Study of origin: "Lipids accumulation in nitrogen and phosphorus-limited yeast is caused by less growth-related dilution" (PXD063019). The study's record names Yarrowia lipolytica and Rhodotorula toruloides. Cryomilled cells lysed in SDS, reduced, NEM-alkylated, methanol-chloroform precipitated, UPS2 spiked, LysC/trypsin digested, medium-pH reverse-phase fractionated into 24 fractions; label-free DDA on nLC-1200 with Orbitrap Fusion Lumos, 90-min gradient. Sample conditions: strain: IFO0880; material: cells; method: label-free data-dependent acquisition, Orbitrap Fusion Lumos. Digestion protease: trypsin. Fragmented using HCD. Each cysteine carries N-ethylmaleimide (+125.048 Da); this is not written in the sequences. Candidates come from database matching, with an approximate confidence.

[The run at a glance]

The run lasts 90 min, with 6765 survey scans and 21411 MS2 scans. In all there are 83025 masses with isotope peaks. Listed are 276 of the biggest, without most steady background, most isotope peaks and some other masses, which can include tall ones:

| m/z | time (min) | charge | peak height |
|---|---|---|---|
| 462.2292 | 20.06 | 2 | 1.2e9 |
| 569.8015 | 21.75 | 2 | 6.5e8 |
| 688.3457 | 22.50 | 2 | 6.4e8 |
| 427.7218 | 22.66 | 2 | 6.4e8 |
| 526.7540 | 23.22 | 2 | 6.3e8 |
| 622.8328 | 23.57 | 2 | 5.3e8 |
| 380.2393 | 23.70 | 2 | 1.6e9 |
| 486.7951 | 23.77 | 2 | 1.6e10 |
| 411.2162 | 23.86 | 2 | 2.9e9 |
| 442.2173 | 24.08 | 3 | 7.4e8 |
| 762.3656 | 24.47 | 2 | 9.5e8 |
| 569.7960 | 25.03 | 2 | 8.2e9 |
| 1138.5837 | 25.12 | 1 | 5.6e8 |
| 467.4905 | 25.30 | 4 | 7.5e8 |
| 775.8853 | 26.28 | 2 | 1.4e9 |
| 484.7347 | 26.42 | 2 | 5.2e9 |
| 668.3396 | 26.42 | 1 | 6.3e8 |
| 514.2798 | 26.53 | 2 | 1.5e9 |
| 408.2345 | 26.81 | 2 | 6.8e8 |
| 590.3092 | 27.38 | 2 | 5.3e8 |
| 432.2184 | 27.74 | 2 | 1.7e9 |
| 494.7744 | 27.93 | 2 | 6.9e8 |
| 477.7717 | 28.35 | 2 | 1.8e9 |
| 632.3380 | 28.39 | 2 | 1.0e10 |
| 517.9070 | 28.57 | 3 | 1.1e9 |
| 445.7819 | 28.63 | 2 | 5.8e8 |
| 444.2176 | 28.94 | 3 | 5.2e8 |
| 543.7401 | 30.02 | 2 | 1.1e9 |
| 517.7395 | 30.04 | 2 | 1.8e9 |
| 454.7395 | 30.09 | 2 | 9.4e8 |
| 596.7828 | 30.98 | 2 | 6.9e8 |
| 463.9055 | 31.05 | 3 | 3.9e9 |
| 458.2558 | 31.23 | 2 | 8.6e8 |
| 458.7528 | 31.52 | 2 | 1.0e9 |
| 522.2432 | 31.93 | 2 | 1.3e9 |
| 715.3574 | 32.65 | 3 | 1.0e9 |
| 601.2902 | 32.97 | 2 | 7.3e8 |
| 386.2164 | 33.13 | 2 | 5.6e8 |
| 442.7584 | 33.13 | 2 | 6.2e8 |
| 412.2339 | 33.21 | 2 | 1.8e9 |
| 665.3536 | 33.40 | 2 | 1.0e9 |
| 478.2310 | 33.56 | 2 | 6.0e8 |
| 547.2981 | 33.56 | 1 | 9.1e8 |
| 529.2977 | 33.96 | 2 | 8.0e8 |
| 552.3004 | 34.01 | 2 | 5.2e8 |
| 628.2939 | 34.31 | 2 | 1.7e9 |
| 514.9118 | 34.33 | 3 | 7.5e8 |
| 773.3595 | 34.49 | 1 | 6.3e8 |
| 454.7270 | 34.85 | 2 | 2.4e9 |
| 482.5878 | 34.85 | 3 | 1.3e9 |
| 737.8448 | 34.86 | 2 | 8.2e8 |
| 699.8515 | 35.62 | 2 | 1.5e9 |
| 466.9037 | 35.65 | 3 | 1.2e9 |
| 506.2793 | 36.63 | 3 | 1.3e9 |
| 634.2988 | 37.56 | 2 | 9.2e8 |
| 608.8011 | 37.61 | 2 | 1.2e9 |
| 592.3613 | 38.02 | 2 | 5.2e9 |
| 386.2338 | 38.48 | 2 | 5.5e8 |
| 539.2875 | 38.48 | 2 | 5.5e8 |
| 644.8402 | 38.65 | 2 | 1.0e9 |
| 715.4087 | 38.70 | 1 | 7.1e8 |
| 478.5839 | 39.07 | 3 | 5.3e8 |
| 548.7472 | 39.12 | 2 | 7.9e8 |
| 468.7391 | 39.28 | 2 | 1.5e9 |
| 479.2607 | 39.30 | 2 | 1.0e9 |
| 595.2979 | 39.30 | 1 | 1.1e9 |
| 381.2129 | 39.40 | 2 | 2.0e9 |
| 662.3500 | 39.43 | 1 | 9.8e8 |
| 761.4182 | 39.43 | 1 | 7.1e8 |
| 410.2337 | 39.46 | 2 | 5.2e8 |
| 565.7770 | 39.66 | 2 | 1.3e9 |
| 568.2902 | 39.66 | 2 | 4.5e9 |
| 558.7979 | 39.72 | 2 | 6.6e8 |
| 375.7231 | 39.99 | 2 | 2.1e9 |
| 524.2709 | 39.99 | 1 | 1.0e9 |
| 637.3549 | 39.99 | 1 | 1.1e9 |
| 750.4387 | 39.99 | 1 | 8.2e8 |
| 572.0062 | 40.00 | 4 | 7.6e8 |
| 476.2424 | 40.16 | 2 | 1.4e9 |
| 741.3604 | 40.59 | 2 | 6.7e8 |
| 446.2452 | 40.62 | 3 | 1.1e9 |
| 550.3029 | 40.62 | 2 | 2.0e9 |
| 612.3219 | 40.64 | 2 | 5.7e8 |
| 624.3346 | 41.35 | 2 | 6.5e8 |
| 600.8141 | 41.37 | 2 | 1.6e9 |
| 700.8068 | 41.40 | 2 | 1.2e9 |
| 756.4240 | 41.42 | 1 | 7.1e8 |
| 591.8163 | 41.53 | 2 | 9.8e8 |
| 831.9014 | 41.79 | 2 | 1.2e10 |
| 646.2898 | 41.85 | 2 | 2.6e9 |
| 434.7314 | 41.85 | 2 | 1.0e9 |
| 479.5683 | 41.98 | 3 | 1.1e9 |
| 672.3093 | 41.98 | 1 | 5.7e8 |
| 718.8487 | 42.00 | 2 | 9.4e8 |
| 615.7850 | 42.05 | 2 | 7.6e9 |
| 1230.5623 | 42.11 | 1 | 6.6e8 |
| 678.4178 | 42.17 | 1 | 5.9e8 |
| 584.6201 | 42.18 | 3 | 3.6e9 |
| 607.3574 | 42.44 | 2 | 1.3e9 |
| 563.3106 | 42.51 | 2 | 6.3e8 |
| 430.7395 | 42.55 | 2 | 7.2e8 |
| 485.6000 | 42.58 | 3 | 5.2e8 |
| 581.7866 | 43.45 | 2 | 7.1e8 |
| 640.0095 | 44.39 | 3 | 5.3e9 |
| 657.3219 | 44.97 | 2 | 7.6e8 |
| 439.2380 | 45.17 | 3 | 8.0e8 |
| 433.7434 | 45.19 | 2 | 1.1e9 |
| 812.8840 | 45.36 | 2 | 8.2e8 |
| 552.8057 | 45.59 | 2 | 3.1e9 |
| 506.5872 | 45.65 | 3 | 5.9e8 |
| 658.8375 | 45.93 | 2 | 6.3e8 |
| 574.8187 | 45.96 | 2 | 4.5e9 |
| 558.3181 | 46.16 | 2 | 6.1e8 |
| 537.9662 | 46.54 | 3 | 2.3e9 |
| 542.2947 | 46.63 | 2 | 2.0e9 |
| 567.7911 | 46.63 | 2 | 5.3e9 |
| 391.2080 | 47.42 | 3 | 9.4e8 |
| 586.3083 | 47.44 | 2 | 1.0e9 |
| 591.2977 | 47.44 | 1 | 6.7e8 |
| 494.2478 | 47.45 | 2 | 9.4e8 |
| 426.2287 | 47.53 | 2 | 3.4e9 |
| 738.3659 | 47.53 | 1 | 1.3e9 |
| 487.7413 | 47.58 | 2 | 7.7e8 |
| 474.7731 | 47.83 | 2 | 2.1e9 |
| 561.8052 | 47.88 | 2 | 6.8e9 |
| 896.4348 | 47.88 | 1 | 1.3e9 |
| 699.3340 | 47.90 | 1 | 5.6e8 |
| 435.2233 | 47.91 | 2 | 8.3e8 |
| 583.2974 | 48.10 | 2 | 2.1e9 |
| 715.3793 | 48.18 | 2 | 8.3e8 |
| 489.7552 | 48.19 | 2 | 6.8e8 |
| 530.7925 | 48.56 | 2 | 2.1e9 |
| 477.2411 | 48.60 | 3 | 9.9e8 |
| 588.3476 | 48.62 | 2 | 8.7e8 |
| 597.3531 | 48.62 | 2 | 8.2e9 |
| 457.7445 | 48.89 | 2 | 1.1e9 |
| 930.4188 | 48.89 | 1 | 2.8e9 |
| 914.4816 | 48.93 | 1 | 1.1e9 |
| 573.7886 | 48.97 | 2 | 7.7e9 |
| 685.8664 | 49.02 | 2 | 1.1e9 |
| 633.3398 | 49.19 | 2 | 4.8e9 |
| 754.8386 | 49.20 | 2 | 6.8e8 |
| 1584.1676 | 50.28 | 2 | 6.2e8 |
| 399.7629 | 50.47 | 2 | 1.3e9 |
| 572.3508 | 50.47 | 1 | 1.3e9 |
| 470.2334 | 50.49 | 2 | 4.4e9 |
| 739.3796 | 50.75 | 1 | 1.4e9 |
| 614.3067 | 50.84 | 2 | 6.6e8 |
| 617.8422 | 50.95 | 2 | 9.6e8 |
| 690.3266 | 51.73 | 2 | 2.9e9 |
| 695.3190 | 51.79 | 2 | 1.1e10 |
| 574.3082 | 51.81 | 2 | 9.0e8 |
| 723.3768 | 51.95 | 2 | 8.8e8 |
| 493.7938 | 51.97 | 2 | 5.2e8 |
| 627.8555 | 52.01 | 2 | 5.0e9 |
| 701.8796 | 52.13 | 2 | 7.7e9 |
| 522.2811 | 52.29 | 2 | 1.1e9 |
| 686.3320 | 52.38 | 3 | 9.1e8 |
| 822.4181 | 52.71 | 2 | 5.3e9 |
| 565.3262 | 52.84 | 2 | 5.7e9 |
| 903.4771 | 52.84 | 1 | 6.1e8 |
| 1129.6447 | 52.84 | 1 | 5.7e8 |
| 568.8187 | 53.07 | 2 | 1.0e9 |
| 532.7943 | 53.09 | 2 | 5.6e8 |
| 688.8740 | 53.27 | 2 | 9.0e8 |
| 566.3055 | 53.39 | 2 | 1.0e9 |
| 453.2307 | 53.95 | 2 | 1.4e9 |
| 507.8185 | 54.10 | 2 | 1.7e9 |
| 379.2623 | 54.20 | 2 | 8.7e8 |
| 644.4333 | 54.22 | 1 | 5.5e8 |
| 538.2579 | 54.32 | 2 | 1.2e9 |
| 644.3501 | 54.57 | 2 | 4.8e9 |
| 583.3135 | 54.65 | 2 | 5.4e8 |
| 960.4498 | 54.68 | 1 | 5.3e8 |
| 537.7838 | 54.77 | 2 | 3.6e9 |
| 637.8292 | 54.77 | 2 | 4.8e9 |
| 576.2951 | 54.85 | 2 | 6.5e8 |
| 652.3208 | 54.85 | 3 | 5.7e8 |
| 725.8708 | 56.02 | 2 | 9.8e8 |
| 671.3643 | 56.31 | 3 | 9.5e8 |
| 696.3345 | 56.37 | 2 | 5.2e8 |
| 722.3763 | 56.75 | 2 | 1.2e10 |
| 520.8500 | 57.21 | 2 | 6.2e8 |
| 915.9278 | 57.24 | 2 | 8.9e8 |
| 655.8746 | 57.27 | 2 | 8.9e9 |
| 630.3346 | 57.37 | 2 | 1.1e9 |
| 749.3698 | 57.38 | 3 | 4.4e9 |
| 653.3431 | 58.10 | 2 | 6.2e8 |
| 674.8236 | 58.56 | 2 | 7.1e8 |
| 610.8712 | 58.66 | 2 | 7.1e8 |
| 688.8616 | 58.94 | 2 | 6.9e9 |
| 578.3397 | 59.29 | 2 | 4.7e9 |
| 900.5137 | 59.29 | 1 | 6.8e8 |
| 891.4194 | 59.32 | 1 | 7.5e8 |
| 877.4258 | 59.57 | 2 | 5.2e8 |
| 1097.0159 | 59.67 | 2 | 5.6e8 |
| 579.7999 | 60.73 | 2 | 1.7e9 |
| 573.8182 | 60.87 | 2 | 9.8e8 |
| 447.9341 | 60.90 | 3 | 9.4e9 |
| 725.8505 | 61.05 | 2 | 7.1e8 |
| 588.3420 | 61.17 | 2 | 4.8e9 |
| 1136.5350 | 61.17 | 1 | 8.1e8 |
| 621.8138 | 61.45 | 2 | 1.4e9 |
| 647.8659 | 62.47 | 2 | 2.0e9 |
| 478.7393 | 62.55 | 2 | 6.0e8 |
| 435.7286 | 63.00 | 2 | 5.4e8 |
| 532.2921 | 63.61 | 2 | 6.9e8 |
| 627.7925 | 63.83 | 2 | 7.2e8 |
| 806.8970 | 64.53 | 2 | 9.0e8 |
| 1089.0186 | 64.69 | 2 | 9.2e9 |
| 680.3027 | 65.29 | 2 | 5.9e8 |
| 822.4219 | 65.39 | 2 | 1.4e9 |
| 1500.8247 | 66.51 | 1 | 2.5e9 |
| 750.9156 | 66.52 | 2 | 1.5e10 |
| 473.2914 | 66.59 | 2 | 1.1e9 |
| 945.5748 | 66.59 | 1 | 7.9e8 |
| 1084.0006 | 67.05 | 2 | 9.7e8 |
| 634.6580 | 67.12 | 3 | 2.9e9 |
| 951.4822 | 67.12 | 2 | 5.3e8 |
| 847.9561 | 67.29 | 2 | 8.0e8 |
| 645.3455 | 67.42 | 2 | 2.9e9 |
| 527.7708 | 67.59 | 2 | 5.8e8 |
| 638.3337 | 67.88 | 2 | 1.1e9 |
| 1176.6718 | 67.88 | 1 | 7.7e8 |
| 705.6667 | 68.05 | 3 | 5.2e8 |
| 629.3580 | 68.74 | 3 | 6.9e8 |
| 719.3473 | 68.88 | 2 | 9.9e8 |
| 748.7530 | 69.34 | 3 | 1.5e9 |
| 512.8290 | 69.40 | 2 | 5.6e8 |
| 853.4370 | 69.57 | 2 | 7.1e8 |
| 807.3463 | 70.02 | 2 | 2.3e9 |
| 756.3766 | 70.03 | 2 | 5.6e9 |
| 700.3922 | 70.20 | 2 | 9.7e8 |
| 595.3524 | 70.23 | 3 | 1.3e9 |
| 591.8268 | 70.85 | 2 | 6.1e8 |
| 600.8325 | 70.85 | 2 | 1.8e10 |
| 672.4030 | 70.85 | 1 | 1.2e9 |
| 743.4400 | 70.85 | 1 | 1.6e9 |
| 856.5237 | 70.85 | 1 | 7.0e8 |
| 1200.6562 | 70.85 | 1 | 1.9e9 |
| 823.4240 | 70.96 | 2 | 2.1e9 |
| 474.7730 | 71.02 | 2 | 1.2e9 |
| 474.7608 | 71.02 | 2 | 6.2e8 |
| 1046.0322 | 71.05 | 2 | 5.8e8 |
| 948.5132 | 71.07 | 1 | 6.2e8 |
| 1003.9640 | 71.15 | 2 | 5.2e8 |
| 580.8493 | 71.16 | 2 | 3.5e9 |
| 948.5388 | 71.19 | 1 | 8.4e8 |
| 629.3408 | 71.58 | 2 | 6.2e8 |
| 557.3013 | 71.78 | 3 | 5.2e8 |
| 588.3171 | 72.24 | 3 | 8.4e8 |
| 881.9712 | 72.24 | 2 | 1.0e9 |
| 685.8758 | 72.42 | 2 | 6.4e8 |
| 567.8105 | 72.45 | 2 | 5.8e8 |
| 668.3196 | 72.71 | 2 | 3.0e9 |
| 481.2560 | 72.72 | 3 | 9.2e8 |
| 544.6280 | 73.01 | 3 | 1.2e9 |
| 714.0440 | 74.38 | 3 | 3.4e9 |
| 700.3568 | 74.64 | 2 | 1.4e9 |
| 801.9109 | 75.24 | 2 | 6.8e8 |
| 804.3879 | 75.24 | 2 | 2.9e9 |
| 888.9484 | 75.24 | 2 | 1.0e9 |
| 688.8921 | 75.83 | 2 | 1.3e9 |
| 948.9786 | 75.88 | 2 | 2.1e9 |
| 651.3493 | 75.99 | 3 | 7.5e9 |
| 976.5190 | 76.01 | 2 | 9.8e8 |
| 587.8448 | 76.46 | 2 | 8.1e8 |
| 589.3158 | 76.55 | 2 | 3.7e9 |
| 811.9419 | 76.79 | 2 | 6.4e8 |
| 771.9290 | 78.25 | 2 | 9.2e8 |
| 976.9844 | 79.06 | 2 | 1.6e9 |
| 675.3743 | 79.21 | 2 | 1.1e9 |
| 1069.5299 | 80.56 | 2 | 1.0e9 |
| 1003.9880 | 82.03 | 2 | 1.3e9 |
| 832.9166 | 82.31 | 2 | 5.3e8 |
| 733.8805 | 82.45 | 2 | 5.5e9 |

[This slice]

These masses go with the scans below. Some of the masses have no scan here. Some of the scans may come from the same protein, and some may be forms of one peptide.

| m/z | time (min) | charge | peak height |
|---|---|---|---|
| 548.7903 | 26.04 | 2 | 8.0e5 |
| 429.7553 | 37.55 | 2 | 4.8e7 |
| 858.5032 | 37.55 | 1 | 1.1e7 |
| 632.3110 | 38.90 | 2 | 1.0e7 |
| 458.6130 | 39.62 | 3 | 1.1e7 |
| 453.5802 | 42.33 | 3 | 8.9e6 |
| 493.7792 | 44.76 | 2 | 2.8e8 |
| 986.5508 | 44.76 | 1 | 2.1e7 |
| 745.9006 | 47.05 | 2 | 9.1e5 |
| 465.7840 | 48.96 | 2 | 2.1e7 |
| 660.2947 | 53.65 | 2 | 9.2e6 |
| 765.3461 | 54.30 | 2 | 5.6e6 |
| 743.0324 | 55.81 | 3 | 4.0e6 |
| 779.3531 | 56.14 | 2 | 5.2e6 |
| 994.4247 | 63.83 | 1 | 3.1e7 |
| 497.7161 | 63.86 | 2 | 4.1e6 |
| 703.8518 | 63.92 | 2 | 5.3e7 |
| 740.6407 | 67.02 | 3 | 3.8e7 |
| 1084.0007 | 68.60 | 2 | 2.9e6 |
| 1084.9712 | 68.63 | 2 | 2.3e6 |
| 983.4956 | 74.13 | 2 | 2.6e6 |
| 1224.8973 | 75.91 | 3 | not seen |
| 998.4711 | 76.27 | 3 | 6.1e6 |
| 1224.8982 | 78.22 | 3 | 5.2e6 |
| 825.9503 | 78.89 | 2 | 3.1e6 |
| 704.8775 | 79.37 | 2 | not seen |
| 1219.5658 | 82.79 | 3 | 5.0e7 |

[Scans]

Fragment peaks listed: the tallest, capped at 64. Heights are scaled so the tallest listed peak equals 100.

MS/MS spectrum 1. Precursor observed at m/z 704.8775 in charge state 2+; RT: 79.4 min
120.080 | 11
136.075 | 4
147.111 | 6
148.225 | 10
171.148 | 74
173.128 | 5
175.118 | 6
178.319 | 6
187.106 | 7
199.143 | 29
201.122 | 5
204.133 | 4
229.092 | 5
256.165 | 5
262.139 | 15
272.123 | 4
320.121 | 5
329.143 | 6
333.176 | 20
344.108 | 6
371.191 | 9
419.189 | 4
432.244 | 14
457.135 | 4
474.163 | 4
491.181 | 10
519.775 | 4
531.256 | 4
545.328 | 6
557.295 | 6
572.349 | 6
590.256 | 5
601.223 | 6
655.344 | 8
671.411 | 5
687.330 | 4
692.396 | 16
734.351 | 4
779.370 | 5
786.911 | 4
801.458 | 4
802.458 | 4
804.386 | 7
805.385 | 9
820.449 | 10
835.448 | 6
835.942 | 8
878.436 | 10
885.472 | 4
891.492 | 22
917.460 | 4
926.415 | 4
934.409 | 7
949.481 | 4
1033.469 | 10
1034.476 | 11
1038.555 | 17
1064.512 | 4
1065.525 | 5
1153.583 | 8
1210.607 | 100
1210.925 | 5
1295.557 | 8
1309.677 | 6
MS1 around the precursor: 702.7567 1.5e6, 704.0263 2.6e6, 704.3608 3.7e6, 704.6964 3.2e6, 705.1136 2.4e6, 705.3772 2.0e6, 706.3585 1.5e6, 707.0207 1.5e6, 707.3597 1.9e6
Suggested sequence: VVGDFAQFLVAN(deam)K [99%]
From: Pyruvate carboxylase (FGENESH: predicted gene_9.320, A0A0K3CJJ9)
Ions assigned: {"imm. F": 120.08, "y(1)": 147.11, "a(2)": 171.15, "b(2)": 199.14, "b(3)": 256.17, "y(2)": 262.14, "int. VGD": 272.12, "int. GDF": 320.12, "y(3)": 333.18, "b(4)": 371.19, "int. VGDF": 419.19, "y(4)": 432.24, "y(5)": 545.33, "y(12)²⁺": 655.34, "y(6)": 692.40, "y(7)": 820.45, "y(8)": 891.49, "y(9)": 1038.56, "y(10)": 1153.58, "y(11)": 1210.61, "y(12)": 1309.68}

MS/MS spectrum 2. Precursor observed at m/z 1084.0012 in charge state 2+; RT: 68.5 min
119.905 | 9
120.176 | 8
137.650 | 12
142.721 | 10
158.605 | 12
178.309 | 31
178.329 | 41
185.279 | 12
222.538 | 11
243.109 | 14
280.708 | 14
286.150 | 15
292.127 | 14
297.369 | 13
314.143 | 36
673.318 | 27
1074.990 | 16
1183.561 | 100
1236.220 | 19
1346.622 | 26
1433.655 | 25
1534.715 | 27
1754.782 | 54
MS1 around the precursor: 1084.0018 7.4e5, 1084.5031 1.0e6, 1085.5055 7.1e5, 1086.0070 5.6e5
Suggested sequence: GANAVGYTSYPDNAIYEFSK [90%]
From: Pyruvate carboxylase (FGENESH: predicted gene_9.320, A0A0K3CJJ9)
Ions assigned: {"b(3)": 243.11, "a(4)": 286.15, "b(4)": 314.14, "y(5)": 673.32, "parent-H2O²⁺": 1074.99, "y(10)": 1183.56, "y(11)": 1346.62, "y(12)": 1433.66, "y(13)": 1534.72, "y(15)": 1754.78}

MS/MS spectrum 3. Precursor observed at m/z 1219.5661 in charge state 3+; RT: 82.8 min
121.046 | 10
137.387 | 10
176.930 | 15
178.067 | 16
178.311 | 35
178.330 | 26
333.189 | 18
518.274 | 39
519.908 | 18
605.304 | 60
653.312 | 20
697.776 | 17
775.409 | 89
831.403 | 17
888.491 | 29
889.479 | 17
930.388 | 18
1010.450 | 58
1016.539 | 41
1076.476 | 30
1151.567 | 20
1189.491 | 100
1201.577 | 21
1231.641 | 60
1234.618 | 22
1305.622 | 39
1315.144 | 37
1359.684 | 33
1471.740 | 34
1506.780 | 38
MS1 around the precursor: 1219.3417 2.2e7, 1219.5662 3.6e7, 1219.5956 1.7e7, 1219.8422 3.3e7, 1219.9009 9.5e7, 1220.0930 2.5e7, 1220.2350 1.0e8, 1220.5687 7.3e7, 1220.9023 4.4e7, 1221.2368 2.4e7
Suggested sequence: ASDSGVFEHQMPGGQYTNLMFQSQQLGLSGQWK [90%]
From: Pyruvate carboxylase (FGENESH: predicted gene_9.320, A0A0K3CJJ9)
Ions assigned: {"y(2)": 333.19, "y(4)": 518.27, "y(5)": 605.30, "y(7)": 775.41, "y(8)": 888.49, "b(9)": 930.39, "b(19)²⁺": 1010.45, "y(9)": 1016.54, "b(11)": 1189.49, "y(11)": 1231.64, "y(22)²⁺": 1234.62, "y(12)": 1359.68, "y(13)": 1506.78}

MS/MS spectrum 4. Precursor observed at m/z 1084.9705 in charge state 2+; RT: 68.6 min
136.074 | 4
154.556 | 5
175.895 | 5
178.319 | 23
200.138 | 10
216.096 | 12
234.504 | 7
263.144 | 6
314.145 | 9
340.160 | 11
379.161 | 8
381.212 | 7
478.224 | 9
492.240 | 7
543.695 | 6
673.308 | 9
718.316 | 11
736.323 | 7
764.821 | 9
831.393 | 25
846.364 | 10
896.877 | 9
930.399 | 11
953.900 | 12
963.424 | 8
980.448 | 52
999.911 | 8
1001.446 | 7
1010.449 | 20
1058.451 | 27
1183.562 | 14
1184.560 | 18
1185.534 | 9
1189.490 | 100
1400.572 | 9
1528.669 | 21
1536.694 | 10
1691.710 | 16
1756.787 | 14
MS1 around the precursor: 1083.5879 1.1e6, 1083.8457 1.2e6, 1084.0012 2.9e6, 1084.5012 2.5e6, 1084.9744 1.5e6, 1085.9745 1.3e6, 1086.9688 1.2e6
Relative to scan 3, the neutral mass is about 1487.75 Da lighter. Recurring here: that scan's b(9), b(11) and b(19)²⁺.
Suggested sequence: ASDSGVFEHQMPGGQYTNLM [90%]
From: Pyruvate carboxylase (FGENESH: predicted gene_9.320, A0A0K3CJJ9)
Ions assigned: {"imm. Y": 136.07, "int. TN": 216.10, "y(2)": 263.14, "int. PGGQ": 340.16, "int. YTN": 379.16, "y(4)": 478.22, "int. YTNL": 492.24, "b(15)²⁺": 764.82, "b(16)²⁺": 846.36, "b(17)²⁺": 896.88, "b(9)": 930.40, "b(18)²⁺": 953.90, "y(9)-NH3": 963.42, "y(9)": 980.45, "b(19)-H2O²⁺": 1001.45, "b(19)²⁺": 1010.45, "b(10)": 1058.45, "b(11)": 1189.49, "b(14)": 1400.57, "b(15)": 1528.67, "b(16)": 1691.71}

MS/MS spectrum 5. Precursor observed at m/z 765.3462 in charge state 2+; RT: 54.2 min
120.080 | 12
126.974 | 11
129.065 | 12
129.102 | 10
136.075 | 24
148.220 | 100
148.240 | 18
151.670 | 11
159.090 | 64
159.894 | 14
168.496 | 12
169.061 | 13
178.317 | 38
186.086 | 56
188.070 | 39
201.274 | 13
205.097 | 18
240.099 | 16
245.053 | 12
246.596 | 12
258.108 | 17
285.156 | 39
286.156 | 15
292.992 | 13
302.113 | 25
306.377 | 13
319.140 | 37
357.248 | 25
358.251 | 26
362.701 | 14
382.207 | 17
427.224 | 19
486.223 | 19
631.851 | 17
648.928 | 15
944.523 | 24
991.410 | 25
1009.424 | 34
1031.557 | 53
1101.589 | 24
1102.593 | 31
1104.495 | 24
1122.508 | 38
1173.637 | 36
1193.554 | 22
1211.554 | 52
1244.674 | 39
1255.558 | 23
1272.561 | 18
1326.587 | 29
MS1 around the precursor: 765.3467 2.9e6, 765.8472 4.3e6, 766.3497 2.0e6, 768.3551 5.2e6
Suggested sequence: EQIDTHESSIANW [85%]
From: Cell polarity protein, Tea1 (FGENESH: predicted gene_5.529, A0A0K3CDX1)
Ions assigned: {"imm. W": 159.09, "y(1)": 205.10, "b(2)-H2O": 240.10, "b(2)": 258.11, "y(2)-NH3": 302.11, "y(2)": 319.14, "b(4)": 486.22, "b(9)-H2O": 1009.42, "b(10)-H2O": 1122.51, "b(11)": 1211.55, "y(11)-NH3": 1255.56}

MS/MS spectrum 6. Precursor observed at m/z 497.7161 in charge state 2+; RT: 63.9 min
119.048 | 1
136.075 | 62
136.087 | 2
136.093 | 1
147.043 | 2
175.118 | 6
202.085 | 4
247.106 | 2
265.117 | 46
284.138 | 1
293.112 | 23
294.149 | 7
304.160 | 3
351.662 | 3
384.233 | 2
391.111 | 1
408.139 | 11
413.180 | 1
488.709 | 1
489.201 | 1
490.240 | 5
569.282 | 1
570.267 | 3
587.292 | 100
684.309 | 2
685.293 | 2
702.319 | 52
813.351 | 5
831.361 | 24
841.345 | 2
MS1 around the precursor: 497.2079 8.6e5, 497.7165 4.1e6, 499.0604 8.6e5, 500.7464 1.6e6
Suggested sequence: YEDPWER [99%]
From: Pyruvate carboxylase (FGENESH: predicted gene_9.320, A0A0K3CJJ9)
Ions assigned: {"imm. Y": 136.08, "y(1)": 175.12, "a(2)": 265.12, "int. PW": 284.14, "b(2)": 293.11, "y(4)²⁺": 294.15, "y(2)": 304.16, "y(5)²⁺": 351.66, "b(3)": 408.14, "int. PWE": 413.18, "parent-H2O²⁺": 488.71, "parent-NH3²⁺": 489.20, "y(3)": 490.24, "y(4)-H2O": 569.28, "y(4)-NH3": 570.27, "y(4)": 587.29, "y(5)-H2O": 684.31, "y(5)-NH3": 685.29, "y(5)": 702.32, "y(6)-H2O": 813.35, "y(6)": 831.36}

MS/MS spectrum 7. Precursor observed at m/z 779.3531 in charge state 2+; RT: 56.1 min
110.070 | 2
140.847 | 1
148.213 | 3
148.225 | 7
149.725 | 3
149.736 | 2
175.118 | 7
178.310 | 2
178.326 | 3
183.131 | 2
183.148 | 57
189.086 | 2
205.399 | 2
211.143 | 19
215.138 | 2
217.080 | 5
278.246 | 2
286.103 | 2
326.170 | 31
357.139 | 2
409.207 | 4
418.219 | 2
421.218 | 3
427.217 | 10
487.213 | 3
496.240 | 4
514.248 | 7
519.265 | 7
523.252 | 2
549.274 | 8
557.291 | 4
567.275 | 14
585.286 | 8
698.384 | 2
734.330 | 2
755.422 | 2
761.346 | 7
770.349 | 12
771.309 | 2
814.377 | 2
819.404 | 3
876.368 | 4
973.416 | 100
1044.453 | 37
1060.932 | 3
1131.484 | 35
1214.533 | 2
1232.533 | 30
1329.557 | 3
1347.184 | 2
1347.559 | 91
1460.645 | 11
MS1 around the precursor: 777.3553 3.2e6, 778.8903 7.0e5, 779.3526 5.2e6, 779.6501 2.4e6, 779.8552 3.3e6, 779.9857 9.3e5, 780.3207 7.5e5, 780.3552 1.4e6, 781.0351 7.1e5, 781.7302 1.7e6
Suggested sequence: PIDTSAPCETGWR [99%]
From: Pyruvate carboxylase (FGENESH: predicted gene_9.320, A0A0K3CJJ9) (or a close relative)
Ions assigned: {"y(1)": 175.12, "a(2)": 183.15, "int. TS": 189.09, "b(2)": 211.14, "int. DT": 217.08, "b(3)": 326.17, "b(4)-H2O": 409.21, "y(3)": 418.22, "b(4)": 427.22, "y(7)²⁺": 487.21, "b(5)-H2O": 496.24, "b(5)": 514.25, "y(4)": 519.27, "a(6)": 557.29, "b(6)-H2O": 567.28, "b(6)": 585.29, "parent-H2O²⁺": 770.35, "y(6)": 876.37, "y(7)": 973.42, "y(8)": 1044.45, "y(9)": 1131.48, "y(10)-H2O": 1214.53, "y(10)": 1232.53, "y(11)-H2O": 1329.56, "y(11)": 1347.56, "y(12)": 1460.65}

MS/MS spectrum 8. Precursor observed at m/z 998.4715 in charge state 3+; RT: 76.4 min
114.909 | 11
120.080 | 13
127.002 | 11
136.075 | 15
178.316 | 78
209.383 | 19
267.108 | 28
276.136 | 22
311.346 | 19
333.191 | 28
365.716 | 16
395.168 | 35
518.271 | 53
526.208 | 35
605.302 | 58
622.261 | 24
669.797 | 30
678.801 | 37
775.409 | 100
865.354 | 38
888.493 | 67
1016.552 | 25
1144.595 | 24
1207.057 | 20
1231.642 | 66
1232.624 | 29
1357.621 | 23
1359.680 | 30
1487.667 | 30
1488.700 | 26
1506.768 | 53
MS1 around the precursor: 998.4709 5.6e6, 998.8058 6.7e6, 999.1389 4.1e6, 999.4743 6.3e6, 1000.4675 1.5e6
Compared with scan 3, the neutral mass is about 663.28 Da lighter. The peaks in common include scan 3's y(2), y(4), y(5), y(7), y(8), y(9), y(11) and y(13). Moved by the same mass, divided by the ion's charge: that scan's b(9) to 267.11 (b(2) here), b(11) to 526.21 (b(4) here), b(19)²⁺ to 678.80 (b(12)²⁺ here).
Suggested sequence: EHQMPGGQYTNLMFQSQQLGLSGQWK [99%]
From: Pyruvate carboxylase (FGENESH: predicted gene_9.320, A0A0K3CJJ9)
Ions assigned: {"imm. F": 120.08, "imm. Y": 136.08, "b(2)": 267.11, "int. FQ": 276.14, "y(2)": 333.19, "b(3)": 395.17, "y(4)": 518.27, "b(4)": 526.21, "y(5)": 605.30, "b(11)²⁺": 622.26, "b(12)-H2O²⁺": 669.80, "b(12)²⁺": 678.80, "y(7)": 775.41, "b(8)": 865.35, "y(8)": 888.49, "y(9)": 1016.55, "y(11)": 1231.64, "y(13)": 1506.77}

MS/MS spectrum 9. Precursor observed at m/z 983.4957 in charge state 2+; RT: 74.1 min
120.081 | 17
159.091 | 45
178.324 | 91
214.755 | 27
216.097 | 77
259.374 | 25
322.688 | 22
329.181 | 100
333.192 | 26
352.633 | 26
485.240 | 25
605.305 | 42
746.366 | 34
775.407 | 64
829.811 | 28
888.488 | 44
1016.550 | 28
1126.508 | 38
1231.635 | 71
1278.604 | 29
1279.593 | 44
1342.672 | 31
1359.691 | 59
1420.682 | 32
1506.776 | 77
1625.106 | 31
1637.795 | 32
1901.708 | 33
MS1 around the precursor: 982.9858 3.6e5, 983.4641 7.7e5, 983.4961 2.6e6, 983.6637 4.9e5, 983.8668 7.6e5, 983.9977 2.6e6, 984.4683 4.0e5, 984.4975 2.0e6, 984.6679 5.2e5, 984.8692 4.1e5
Relative to scan 8, this peptide measures about 1027.42 Da lighter. The peaks in common include scan 8's y(2), y(5), y(7), y(8), y(9), y(11) and y(13).
Suggested sequence: TNLMFQSQQLGLSGQWK [99%]
From: Pyruvate carboxylase (FGENESH: predicted gene_9.320, A0A0K3CJJ9)
Ions assigned: {"imm. F": 120.08, "imm. W": 159.09, "b(2)": 216.10, "b(3)": 329.18, "y(2)": 333.19, "y(5)": 605.31, "y(7)": 775.41, "y(8)": 888.49, "y(9)": 1016.55, "y(11)": 1231.64, "y(12)-NH3": 1342.67, "y(12)": 1359.69, "y(13)": 1506.78, "y(14)": 1637.80}

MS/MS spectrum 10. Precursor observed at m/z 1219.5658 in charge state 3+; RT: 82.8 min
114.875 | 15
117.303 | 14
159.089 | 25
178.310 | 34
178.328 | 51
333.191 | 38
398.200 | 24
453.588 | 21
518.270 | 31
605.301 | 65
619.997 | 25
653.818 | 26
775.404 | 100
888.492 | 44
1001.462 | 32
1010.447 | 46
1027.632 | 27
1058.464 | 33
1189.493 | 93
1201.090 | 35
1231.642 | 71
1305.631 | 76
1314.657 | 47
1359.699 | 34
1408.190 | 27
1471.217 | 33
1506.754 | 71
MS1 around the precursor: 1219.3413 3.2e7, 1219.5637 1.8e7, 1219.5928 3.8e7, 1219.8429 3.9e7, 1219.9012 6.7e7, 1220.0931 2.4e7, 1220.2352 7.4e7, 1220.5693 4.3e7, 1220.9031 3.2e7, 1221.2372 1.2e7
Same precursor as scan 3 and at about the same time. Recurring here: scan 3's y(2), y(4), y(5), y(7), y(8), y(11), y(12) and y(13).
Suggested sequence: ASDSGVFEHQMPGGQYTNLMFQSQQLGLSGQWK [90%]
From: Pyruvate carboxylase (FGENESH: predicted gene_9.320, A0A0K3CJJ9)
Ions assigned: {"imm. W": 159.09, "y(2)": 333.19, "y(4)": 518.27, "y(5)": 605.30, "y(7)": 775.40, "y(8)": 888.49, "b(19)²⁺": 1010.45, "b(11)": 1189.49, "y(11)": 1231.64, "y(12)": 1359.70, "y(13)": 1506.75}

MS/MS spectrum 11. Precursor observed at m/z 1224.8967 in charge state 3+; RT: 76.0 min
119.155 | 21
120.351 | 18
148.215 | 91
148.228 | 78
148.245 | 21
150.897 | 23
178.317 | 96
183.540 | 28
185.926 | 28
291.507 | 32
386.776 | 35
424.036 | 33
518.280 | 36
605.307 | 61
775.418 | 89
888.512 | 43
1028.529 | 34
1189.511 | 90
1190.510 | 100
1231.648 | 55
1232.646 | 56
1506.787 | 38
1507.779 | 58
Compared with scan 3, this peptide measures about 15.99 Da heavier. The peaks in common include scan 3's b(11), y(4), y(5), y(7), y(11) and y(13).
Suggested sequence: ASDSGVFEHQMPGGQYTNLM(ox)FQSQQLGLSGQWK [60%]
From: Pyruvate carboxylase (FGENESH: predicted gene_9.320, A0A0K3CJJ9), if the peptide is right
Ions assigned: {"y(4)": 518.28, "y(5)": 605.31, "y(7)": 775.42, "y(8)": 888.51, "b(11)": 1189.51, "b(11) isotope": 1190.51, "y(11)": 1231.65, "y(11) isotope": 1232.65, "y(13)": 1506.79, "y(13) isotope": 1507.78}

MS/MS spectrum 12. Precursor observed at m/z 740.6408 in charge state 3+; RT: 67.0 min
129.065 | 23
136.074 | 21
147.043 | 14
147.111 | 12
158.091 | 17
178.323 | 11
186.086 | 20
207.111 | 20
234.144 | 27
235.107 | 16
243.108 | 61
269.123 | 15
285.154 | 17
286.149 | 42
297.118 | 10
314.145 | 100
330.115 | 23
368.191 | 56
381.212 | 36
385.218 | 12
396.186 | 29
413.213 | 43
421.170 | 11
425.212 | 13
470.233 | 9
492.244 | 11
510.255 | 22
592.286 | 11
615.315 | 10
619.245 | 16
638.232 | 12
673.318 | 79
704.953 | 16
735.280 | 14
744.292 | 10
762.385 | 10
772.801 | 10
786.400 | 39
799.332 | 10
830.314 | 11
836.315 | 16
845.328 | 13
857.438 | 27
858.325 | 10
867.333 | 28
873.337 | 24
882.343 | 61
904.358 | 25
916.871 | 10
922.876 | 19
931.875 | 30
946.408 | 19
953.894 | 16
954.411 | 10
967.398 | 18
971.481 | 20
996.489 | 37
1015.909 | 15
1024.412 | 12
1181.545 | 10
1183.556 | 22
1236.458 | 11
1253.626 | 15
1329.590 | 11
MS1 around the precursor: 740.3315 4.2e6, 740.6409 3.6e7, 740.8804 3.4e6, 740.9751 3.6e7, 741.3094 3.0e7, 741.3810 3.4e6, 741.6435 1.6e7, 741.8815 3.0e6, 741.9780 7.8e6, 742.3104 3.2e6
Relative to scan 2, the neutral mass is about 52.91 Da heavier. Shared peaks include scan 2's b(3), b(4) and y(5). Moved by the same mass: scan 2's y(10) to 1236.46.
Suggested sequence: GANAVGYTSYPDNAIYEFSK + an iron(III) ion in place of three protons (+52.911 Da) (site open) [90%]
From: Pyruvate carboxylase (FGENESH: predicted gene_9.320, A0A0K3CJJ9)
Ions assigned: {"b(2)": 129.07, "imm. Y": 136.07, "y(1)": 147.11, "int. AN-CO": 158.09, "int. AN": 186.09, "int. FS-CO": 207.11, "y(2)": 234.14, "int. FS": 235.11, "b(3)": 243.11, "int. NAV": 285.15, "a(4)": 286.15, "b(4)-NH3": 297.12, "b(4)": 314.15, "y(3)": 381.21, "a(5)": 385.22, "b(5)-NH3": 396.19, "b(5)": 413.21, "b(6)": 470.23, "y(4)-H2O": 492.24, "y(4)": 510.26, "y(5)": 673.32, "y(12)-NH3²⁺": 735.28, "y(6)": 786.40, "y(7)": 857.44, "y(14)-NH3²⁺": 867.33, "y(15)²⁺": 904.36, "y(16)²⁺": 953.89, "y(8)": 971.48, "y(10)": 1236.46}

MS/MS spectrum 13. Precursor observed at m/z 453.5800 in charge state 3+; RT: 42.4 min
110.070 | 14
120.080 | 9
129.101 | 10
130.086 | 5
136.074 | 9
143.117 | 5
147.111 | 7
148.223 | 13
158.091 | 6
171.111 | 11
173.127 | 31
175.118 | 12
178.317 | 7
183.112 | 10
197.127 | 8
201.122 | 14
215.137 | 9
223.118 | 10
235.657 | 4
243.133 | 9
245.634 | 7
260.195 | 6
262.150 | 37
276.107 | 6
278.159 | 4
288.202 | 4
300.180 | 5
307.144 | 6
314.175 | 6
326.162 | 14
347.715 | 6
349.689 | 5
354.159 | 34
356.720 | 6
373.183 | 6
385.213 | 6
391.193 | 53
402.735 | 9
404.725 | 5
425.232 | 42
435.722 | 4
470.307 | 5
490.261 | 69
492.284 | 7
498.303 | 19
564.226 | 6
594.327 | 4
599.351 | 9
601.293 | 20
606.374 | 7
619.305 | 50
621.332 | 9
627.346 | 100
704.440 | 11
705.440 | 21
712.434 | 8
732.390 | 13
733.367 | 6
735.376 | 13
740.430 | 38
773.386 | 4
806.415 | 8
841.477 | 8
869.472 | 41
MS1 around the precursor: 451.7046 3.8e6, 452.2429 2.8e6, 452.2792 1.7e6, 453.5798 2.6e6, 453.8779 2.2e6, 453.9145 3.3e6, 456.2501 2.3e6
Suggested sequence: VRELELEVESR [99%]
From: Cell polarity protein, Tea1 (FGENESH: predicted gene_5.529, A0A0K3CDX1)
Ions assigned: {"b(2)-NH3²⁺": 120.08, "y(1)-NH3": 158.09, "y(1)": 175.12, "int. EL-CO": 215.14, "int. EL": 243.13, "y(4)²⁺": 245.63, "y(2)": 262.15, "b(5)²⁺": 314.18, "y(3)-H2O": 373.18, "b(3)": 385.21, "y(3)": 391.19, "a(4)": 470.31, "y(4)": 490.26, "b(4)": 498.30, "a(5)": 599.35, "y(5)-H2O": 601.29, "y(5)": 619.31, "y(10)-H2O²⁺": 621.33, "b(5)": 627.35, "a(6)": 712.43, "y(6)": 732.39, "b(6)": 740.43, "a(7)": 841.48, "b(7)": 869.47}

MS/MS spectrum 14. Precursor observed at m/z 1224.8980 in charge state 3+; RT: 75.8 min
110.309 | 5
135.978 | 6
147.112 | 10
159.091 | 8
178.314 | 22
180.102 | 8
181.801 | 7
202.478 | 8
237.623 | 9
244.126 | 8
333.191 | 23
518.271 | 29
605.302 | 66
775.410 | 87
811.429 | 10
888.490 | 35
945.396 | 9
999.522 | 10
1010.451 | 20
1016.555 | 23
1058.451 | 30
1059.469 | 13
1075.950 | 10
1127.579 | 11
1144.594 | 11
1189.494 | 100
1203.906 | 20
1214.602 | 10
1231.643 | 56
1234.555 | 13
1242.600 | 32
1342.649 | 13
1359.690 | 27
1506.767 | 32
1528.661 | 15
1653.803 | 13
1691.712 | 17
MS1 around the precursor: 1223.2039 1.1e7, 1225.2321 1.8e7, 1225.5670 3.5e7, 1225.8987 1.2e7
Relative to scan 3, the neutral mass is about 16.00 Da heavier. Recurring here: scan 3's y(4), y(5), y(7), y(8), y(9), y(11), y(12) and y(13). Shifted by that mass, divided by the ion's charge: scan 3's y(22)²⁺ to 1242.60.
Suggested sequence: ASDSGVFEHQMPGGQYTNLM(ox)FQSQQLGLSGQWK [99%]
From: Pyruvate carboxylase (FGENESH: predicted gene_9.320, A0A0K3CJJ9)
Ions assigned: {"y(1)": 147.11, "imm. W": 159.09, "y(2)": 333.19, "y(4)": 518.27, "y(5)": 605.30, "y(7)": 775.41, "y(8)": 888.49, "b(18)-NH3²⁺": 945.40, "y(9)-NH3": 999.52, "b(19)²⁺": 1010.45, "y(9)": 1016.56, "b(10)": 1058.45, "y(10)-NH3": 1127.58, "y(10)": 1144.59, "b(11)": 1189.49, "y(11)-NH3": 1214.60, "y(11)": 1231.64, "y(22)²⁺": 1242.60, "y(12)": 1359.69, "y(13)": 1506.77, "b(15)": 1528.66, "y(14)": 1653.80, "b(16)": 1691.71}

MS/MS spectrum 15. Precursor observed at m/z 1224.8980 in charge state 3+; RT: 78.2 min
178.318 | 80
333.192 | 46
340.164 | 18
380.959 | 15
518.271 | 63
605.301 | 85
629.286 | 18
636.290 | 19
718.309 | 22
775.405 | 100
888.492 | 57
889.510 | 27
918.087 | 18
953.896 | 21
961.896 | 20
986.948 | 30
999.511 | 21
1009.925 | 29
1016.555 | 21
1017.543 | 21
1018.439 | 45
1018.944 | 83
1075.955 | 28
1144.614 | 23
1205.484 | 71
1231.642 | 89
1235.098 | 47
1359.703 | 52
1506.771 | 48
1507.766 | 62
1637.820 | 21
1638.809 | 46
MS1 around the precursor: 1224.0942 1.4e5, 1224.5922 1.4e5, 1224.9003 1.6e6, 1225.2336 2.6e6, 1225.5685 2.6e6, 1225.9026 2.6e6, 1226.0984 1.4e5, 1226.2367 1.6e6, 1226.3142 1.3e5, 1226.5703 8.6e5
The same precursor as scan 14, but 2 min later. A modification may sit on another residue here, which would move the fragments between the two sites. Shared peaks include scan 14's y(5), y(7), y(8), y(9), y(10), y(11), y(12) and y(13).
Suggested sequence: ASDSGVFEHQM(ox)PGGQYTNLMFQSQQLGLSGQWK [90%]
From: Pyruvate carboxylase (FGENESH: predicted gene_9.320, A0A0K3CJJ9)
Ions assigned: {"y(2)": 333.19, "y(4)": 518.27, "y(5)": 605.30, "y(7)": 775.41, "y(8)": 888.49, "b(18)²⁺": 961.90, "y(9)-NH3": 999.51, "b(19)-NH3²⁺": 1009.93, "y(9)": 1016.56, "b(19)²⁺": 1018.44, "b(19)²⁺ isotope": 1018.94, "y(10)": 1144.61, "b(11)": 1205.48, "y(11)": 1231.64, "y(12)": 1359.70, "y(13)": 1506.77, "y(13) isotope": 1507.77, "y(14)": 1637.82}

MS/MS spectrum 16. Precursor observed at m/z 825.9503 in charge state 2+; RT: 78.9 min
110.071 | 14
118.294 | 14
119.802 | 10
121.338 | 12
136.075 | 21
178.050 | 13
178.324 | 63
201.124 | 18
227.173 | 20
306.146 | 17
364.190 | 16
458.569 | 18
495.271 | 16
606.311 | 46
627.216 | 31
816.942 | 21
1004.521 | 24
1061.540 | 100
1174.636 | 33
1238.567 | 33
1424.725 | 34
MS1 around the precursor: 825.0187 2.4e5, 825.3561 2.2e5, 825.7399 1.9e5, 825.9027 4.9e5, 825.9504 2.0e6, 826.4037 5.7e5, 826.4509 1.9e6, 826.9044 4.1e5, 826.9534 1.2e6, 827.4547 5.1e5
Suggested sequence: LLSYLGDLAVN(deam)GSSIK [80%]
From: Pyruvate carboxylase (FGENESH: predicted gene_9.320, A0A0K3CJJ9), if the peptide is right
Ions assigned: {"imm. Y": 136.08, "int. LS": 201.12, "b(2)": 227.17, "y(6)": 606.31, "parent-H2O²⁺": 816.94, "y(10)": 1004.52, "y(11)": 1061.54, "y(12)": 1174.64, "y(14)": 1424.73}

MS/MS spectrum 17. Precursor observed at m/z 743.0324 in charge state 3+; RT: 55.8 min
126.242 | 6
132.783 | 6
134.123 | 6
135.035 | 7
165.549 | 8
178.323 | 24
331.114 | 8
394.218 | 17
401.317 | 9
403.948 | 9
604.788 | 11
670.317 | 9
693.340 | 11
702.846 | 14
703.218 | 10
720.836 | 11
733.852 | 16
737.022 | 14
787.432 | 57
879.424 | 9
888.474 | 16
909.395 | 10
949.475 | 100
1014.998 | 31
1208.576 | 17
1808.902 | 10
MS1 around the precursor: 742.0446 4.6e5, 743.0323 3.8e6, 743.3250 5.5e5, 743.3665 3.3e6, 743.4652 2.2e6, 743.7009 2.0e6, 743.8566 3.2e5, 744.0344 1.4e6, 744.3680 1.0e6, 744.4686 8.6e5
Suggested sequence: TPMPSRPESPGAMTPSIN(deam)SLR [80%]
From: Pyruvate carboxylase (FGENESH: predicted gene_9.320, A0A0K3CJJ9), if the peptide is right
Ions assigned: {"y(7)²⁺": 394.22, "b(12)²⁺": 604.79, "b(13)²⁺": 670.32, "b(14)²⁺": 720.84, "parent-H2O³⁺": 737.02, "y(7)": 787.43, "y(8)": 888.47, "y(18)²⁺": 949.48, "y(19)²⁺": 1015.00, "b(12)": 1208.58}

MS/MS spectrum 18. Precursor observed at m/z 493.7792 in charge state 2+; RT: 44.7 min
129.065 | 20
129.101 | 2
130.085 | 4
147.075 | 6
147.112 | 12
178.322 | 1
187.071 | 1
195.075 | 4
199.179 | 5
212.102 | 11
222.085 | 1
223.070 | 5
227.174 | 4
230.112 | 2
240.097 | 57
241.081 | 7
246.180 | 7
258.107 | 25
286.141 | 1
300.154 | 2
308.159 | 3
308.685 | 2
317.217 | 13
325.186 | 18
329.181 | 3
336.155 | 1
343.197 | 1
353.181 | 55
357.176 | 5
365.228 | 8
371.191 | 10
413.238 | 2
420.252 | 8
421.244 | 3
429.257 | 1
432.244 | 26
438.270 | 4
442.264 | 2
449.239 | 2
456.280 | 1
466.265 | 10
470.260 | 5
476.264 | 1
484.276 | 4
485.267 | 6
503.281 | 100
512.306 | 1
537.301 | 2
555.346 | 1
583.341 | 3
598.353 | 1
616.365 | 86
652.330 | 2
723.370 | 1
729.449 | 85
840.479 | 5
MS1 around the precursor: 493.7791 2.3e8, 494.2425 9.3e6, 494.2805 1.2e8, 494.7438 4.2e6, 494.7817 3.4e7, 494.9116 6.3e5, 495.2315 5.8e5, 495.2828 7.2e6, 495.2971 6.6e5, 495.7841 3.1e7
Suggested sequence: EQLLADAVK [99%]
From: Pyruvate carboxylase (FGENESH: predicted gene_9.320, A0A0K3CJJ9)
Ions assigned: {"y(1)-H2O": 129.10, "y(1)-NH3": 130.09, "y(1)": 147.11, "int. AD": 187.07, "int. LL-CO": 199.18, "int. LL": 227.17, "a(2)": 230.11, "b(2)-H2O": 240.10, "b(2)-NH3": 241.08, "y(2)": 246.18, "b(2)": 258.11, "int. DAV": 286.14, "int. LAD": 300.15, "y(6)²⁺": 308.69, "y(3)": 317.22, "a(3)": 343.20, "b(3)-H2O": 353.18, "int. ADAV": 357.18, "y(7)²⁺": 365.23, "b(3)": 371.19, "int. LLAD": 413.24, "y(8)-H2O²⁺": 420.25, "y(8)²⁺": 429.26, "y(4)": 432.24, "a(4)": 456.28, "b(4)-H2O": 466.27, "b(4)": 484.28, "parent-NH3²⁺": 485.27, "y(5)": 503.28, "b(5)-H2O": 537.30, "y(6)-H2O": 598.35, "y(6)": 616.37, "b(6)-H2O": 652.33, "b(7)-H2O": 723.37, "y(7)": 729.45, "y(8)-NH3": 840.48}

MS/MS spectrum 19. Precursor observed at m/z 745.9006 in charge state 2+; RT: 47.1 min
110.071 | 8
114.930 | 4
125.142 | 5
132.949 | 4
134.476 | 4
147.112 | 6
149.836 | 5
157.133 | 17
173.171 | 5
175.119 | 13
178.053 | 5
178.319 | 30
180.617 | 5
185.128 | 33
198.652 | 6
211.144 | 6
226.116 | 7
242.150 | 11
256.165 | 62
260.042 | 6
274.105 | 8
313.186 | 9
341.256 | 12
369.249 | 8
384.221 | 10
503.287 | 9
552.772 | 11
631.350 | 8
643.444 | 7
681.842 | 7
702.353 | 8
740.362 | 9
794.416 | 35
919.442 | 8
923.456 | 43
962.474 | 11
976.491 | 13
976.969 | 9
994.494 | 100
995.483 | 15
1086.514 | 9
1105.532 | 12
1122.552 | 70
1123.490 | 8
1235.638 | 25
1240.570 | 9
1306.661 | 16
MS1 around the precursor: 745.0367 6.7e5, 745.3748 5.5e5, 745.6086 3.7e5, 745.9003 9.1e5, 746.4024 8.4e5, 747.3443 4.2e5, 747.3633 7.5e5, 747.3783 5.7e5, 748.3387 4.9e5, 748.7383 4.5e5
Suggested sequence: IAALQAEYQQTVR [99%]
From: Cell polarity protein, Tea1 (FGENESH: predicted gene_5.529, A0A0K3CDX1)
Ions assigned: {"a(2)": 157.13, "y(1)": 175.12, "b(2)": 185.13, "int. LQ": 242.15, "b(3)": 256.17, "int. ALQ": 313.19, "a(4)": 341.26, "b(4)": 369.25, "int. AALQ": 384.22, "y(4)": 503.29, "y(9)-H2O²⁺": 552.77, "y(5)": 631.35, "y(6)": 794.42, "y(7)": 923.46, "y(8)-H2O": 976.49, "y(8)": 994.49, "y(9)-NH3": 1105.53, "y(9)": 1122.55, "y(10)": 1235.64, "y(11)": 1306.66}

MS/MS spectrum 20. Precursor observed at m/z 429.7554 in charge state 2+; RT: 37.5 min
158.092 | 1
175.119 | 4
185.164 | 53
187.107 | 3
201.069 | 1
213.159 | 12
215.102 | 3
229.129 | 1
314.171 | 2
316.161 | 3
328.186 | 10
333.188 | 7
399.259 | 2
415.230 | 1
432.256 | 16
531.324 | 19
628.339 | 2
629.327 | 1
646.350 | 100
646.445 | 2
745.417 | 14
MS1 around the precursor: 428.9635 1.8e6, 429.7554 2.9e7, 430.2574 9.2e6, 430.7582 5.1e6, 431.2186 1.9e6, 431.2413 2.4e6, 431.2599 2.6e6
Suggested sequence: LVDVVSAR [99%]
From: Cell polarity protein, Tea1 (FGENESH: predicted gene_5.529, A0A0K3CDX1)
Ions assigned: {"y(1)-NH3": 158.09, "y(1)": 175.12, "a(2)": 185.16, "int. VS": 187.11, "b(2)": 213.16, "int. VD": 215.10, "y(2)-NH3": 229.13, "int. VDV": 314.17, "y(3)-NH3": 316.16, "b(3)": 328.19, "y(3)": 333.19, "y(4)-NH3": 415.23, "y(4)": 432.26, "y(5)": 531.32, "y(6)-H2O": 628.34, "y(6)-NH3": 629.33, "y(6)": 646.35, "y(7)": 745.42}

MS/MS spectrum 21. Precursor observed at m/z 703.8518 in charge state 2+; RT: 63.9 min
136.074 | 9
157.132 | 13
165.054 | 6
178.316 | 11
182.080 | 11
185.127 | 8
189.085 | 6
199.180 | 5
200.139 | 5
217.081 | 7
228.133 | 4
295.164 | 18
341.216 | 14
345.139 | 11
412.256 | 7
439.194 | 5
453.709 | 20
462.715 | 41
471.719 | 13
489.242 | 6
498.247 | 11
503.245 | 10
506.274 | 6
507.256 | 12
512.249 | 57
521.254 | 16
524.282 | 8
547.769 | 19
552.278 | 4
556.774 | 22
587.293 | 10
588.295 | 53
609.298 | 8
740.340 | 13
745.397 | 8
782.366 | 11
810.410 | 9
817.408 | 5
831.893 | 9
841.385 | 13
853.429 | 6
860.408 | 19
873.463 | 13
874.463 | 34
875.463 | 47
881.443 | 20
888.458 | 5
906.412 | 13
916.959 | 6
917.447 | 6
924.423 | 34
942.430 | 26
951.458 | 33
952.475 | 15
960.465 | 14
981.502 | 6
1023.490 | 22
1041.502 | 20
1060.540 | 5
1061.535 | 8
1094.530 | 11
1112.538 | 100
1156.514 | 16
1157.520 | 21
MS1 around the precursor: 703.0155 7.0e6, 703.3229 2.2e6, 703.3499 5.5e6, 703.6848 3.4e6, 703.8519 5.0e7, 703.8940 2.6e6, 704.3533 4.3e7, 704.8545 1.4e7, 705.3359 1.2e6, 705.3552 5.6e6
Suggested sequence: TAHELGMTTVAIY [99%]
From: Pyruvate carboxylase (FGENESH: predicted gene_9.320, A0A0K3CJJ9)
Ions assigned: {"imm. Y": 136.07, "int. AI-CO": 157.13, "y(1)": 182.08, "int. AI": 185.13, "y(2)": 295.16, "b(4)": 439.19, "b(9)-H2O²⁺": 462.72, "b(9)²⁺": 471.72, "b(10)-H2O²⁺": 512.25, "b(10)²⁺": 521.25, "a(5)": 524.28, "b(11)-H2O²⁺": 547.77, "b(5)": 552.28, "b(11)²⁺": 556.77, "b(6)": 609.30, "b(7)": 740.34, "b(8)": 841.39, "b(9)-H2O": 924.42, "b(9)": 942.43, "b(10)-H2O": 1023.49, "b(10)": 1041.50, "b(11)-H2O": 1094.53, "b(11)": 1112.54}

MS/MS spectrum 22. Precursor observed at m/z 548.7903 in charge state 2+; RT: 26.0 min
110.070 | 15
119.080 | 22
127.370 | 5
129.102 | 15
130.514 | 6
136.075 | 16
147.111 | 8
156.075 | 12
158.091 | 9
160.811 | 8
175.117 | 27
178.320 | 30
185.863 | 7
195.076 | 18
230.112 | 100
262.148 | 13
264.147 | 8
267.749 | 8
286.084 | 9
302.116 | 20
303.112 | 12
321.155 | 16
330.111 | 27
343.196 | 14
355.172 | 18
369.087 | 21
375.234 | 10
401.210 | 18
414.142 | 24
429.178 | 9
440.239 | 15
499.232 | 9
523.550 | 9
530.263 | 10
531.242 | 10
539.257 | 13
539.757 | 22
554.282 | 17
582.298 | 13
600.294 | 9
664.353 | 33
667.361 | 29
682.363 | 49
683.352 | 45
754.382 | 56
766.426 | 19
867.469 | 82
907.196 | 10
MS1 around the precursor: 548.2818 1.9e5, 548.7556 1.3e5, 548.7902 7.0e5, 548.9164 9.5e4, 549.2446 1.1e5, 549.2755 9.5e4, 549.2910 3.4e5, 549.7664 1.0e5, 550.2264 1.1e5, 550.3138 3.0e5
Suggested sequence: TQLATVQAQH [99%]
From: Cell polarity protein, Tea1 (FGENESH: predicted gene_5.529, A0A0K3CDX1)
Ions assigned: {"imm. H": 110.07, "y(1)": 156.08, "b(2)": 230.11, "b(3)": 343.20, "y(3)": 355.17, "y(5)": 582.30, "y(6)": 683.35, "y(7)": 754.38, "y(8)": 867.47}

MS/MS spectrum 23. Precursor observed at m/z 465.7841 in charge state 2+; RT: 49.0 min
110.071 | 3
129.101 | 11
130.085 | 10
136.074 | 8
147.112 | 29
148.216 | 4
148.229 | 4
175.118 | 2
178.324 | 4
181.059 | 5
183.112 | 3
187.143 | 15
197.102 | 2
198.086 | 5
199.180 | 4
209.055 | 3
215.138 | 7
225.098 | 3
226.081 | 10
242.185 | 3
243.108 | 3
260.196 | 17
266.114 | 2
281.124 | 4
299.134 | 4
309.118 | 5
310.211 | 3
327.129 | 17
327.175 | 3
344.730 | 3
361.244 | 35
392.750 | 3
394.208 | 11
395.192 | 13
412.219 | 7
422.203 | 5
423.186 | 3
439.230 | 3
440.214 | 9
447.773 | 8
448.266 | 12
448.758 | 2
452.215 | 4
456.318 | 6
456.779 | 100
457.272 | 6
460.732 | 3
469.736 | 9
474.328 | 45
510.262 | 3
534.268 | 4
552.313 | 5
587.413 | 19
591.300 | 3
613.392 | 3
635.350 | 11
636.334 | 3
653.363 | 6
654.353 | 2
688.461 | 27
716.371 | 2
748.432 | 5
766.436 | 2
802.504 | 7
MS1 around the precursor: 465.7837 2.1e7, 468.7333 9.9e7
Suggested sequence: QNTLLTLK [99%]
From: RHTO0S06e06018g1_1 (RHTO0S_06e06018g, A0A061B421)
Ions assigned: {"y(1)-H2O": 129.10, "y(1)-NH3": 130.09, "y(1)": 147.11, "int. TL-CO": 187.14, "int. TL": 215.14, "b(2)-H2O": 225.10, "b(2)-NH3": 226.08, "y(2)-H2O": 242.19, "b(2)": 243.11, "y(2)": 260.20, "b(3)-NH3": 327.13, "y(6)²⁺": 344.73, "y(3)": 361.24, "y(7)-H2O²⁺": 392.75, "b(4)-H2O": 439.23, "b(4)-NH3": 440.21, "y(4)-H2O": 456.32, "parent-H2O²⁺": 456.78, "parent-NH3²⁺": 457.27, "y(4)": 474.33, "b(5)-H2O": 552.31, "y(5)": 587.41, "b(6)-H2O": 653.36, "b(6)-NH3": 654.35, "y(6)": 688.46, "b(7)-H2O": 766.44, "y(7)": 802.50}

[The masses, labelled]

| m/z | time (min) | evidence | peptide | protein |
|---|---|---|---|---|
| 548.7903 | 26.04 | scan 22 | TQLATVQAQH | Cell polarity protein, Tea1 (A0A0K3CDX1) |
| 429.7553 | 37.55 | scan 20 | LVDVVSAR | Cell polarity protein, Tea1 (A0A0K3CDX1) |
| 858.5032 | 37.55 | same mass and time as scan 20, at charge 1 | LVDVVSAR | Cell polarity protein, Tea1 (A0A0K3CDX1) |
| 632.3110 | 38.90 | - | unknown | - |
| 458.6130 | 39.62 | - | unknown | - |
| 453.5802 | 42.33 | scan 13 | VRELELEVESR | Cell polarity protein, Tea1 (A0A0K3CDX1) |
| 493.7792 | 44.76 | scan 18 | EQLLADAVK | Pyruvate carboxylase (A0A0K3CJJ9) |
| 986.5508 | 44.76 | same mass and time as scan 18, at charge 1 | EQLLADAVK | Pyruvate carboxylase (A0A0K3CJJ9) |
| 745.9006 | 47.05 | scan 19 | IAALQAEYQQTVR | Cell polarity protein, Tea1 (A0A0K3CDX1) |
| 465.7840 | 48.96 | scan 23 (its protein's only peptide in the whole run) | QNTLLTLK | RHTO0S06e06018g1_1 (A0A061B421) (rests on one peptide) |
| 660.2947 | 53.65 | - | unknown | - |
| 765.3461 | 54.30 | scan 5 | EQIDTHESSIANW | Cell polarity protein, Tea1 (A0A0K3CDX1) |
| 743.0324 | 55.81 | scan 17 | TPMPSRPESPGAMTPSIN(deam)SLR (uncertain) | Pyruvate carboxylase (A0A0K3CJJ9), if the peptide is right |
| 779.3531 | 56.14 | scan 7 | PIDTSAPCETGWR | Pyruvate carboxylase (A0A0K3CJJ9) (or a close relative) |
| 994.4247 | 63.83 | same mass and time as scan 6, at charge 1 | YEDPWER | Pyruvate carboxylase (A0A0K3CJJ9) |
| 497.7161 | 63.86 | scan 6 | YEDPWER | Pyruvate carboxylase (A0A0K3CJJ9) |
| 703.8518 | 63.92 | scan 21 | TAHELGMTTVAIY | Pyruvate carboxylase (A0A0K3CJJ9) |
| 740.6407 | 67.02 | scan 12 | GANAVGYTSYPDNAIYEFSK + an iron(III) ion in place of three protons (+52.911 Da) (site open) | Pyruvate carboxylase (A0A0K3CJJ9) |
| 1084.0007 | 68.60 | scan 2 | GANAVGYTSYPDNAIYEFSK | Pyruvate carboxylase (A0A0K3CJJ9) |
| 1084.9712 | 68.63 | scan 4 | ASDSGVFEHQMPGGQYTNLM | Pyruvate carboxylase (A0A0K3CJJ9) |
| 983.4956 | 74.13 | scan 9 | TNLMFQSQQLGLSGQWK | Pyruvate carboxylase (A0A0K3CJJ9) |
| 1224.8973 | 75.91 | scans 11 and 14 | ASDSGVFEHQMPGGQYTNLM(ox)FQSQQLGLSGQWK | Pyruvate carboxylase (A0A0K3CJJ9) |
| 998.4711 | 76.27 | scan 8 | EHQMPGGQYTNLMFQSQQLGLSGQWK | Pyruvate carboxylase (A0A0K3CJJ9) |
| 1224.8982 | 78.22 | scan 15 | ASDSGVFEHQM(ox)PGGQYTNLMFQSQQLGLSGQWK | Pyruvate carboxylase (A0A0K3CJJ9) |
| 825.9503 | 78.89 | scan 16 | LLSYLGDLAVN(deam)GSSIK (uncertain) | Pyruvate carboxylase (A0A0K3CJJ9), if the peptide is right |
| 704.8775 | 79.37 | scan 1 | VVGDFAQFLVAN(deam)K | Pyruvate carboxylase (A0A0K3CJJ9) |
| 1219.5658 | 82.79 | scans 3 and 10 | ASDSGVFEHQMPGGQYTNLMFQSQQLGLSGQWK | Pyruvate carboxylase (A0A0K3CJJ9) |

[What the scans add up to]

- Scans 1, 2, 3, 4, 6, 7, 8, 9, 10, 12, 14, 15, 18 and 21: 10 peptides of Pyruvate carboxylase (FGENESH: predicted gene_9.320, A0A0K3CJJ9). These scans cover residues 56-68, 290-298, 541-553, 631-637, 656-675, 866-898 and 923-935 of its 1190 residues. 1 of the peptides could also come from a close relative. Scans 11, 16 and 17 may belong here too.
- Scans 5, 13, 19, 20 and 22: 5 peptides of Cell polarity protein, Tea1 (FGENESH: predicted gene_5.529, A0A0K3CDX1). These scans cover residues 863-870, 959-971, 1135-1144, 1219-1229 and 1358-1370 of its 1533 residues.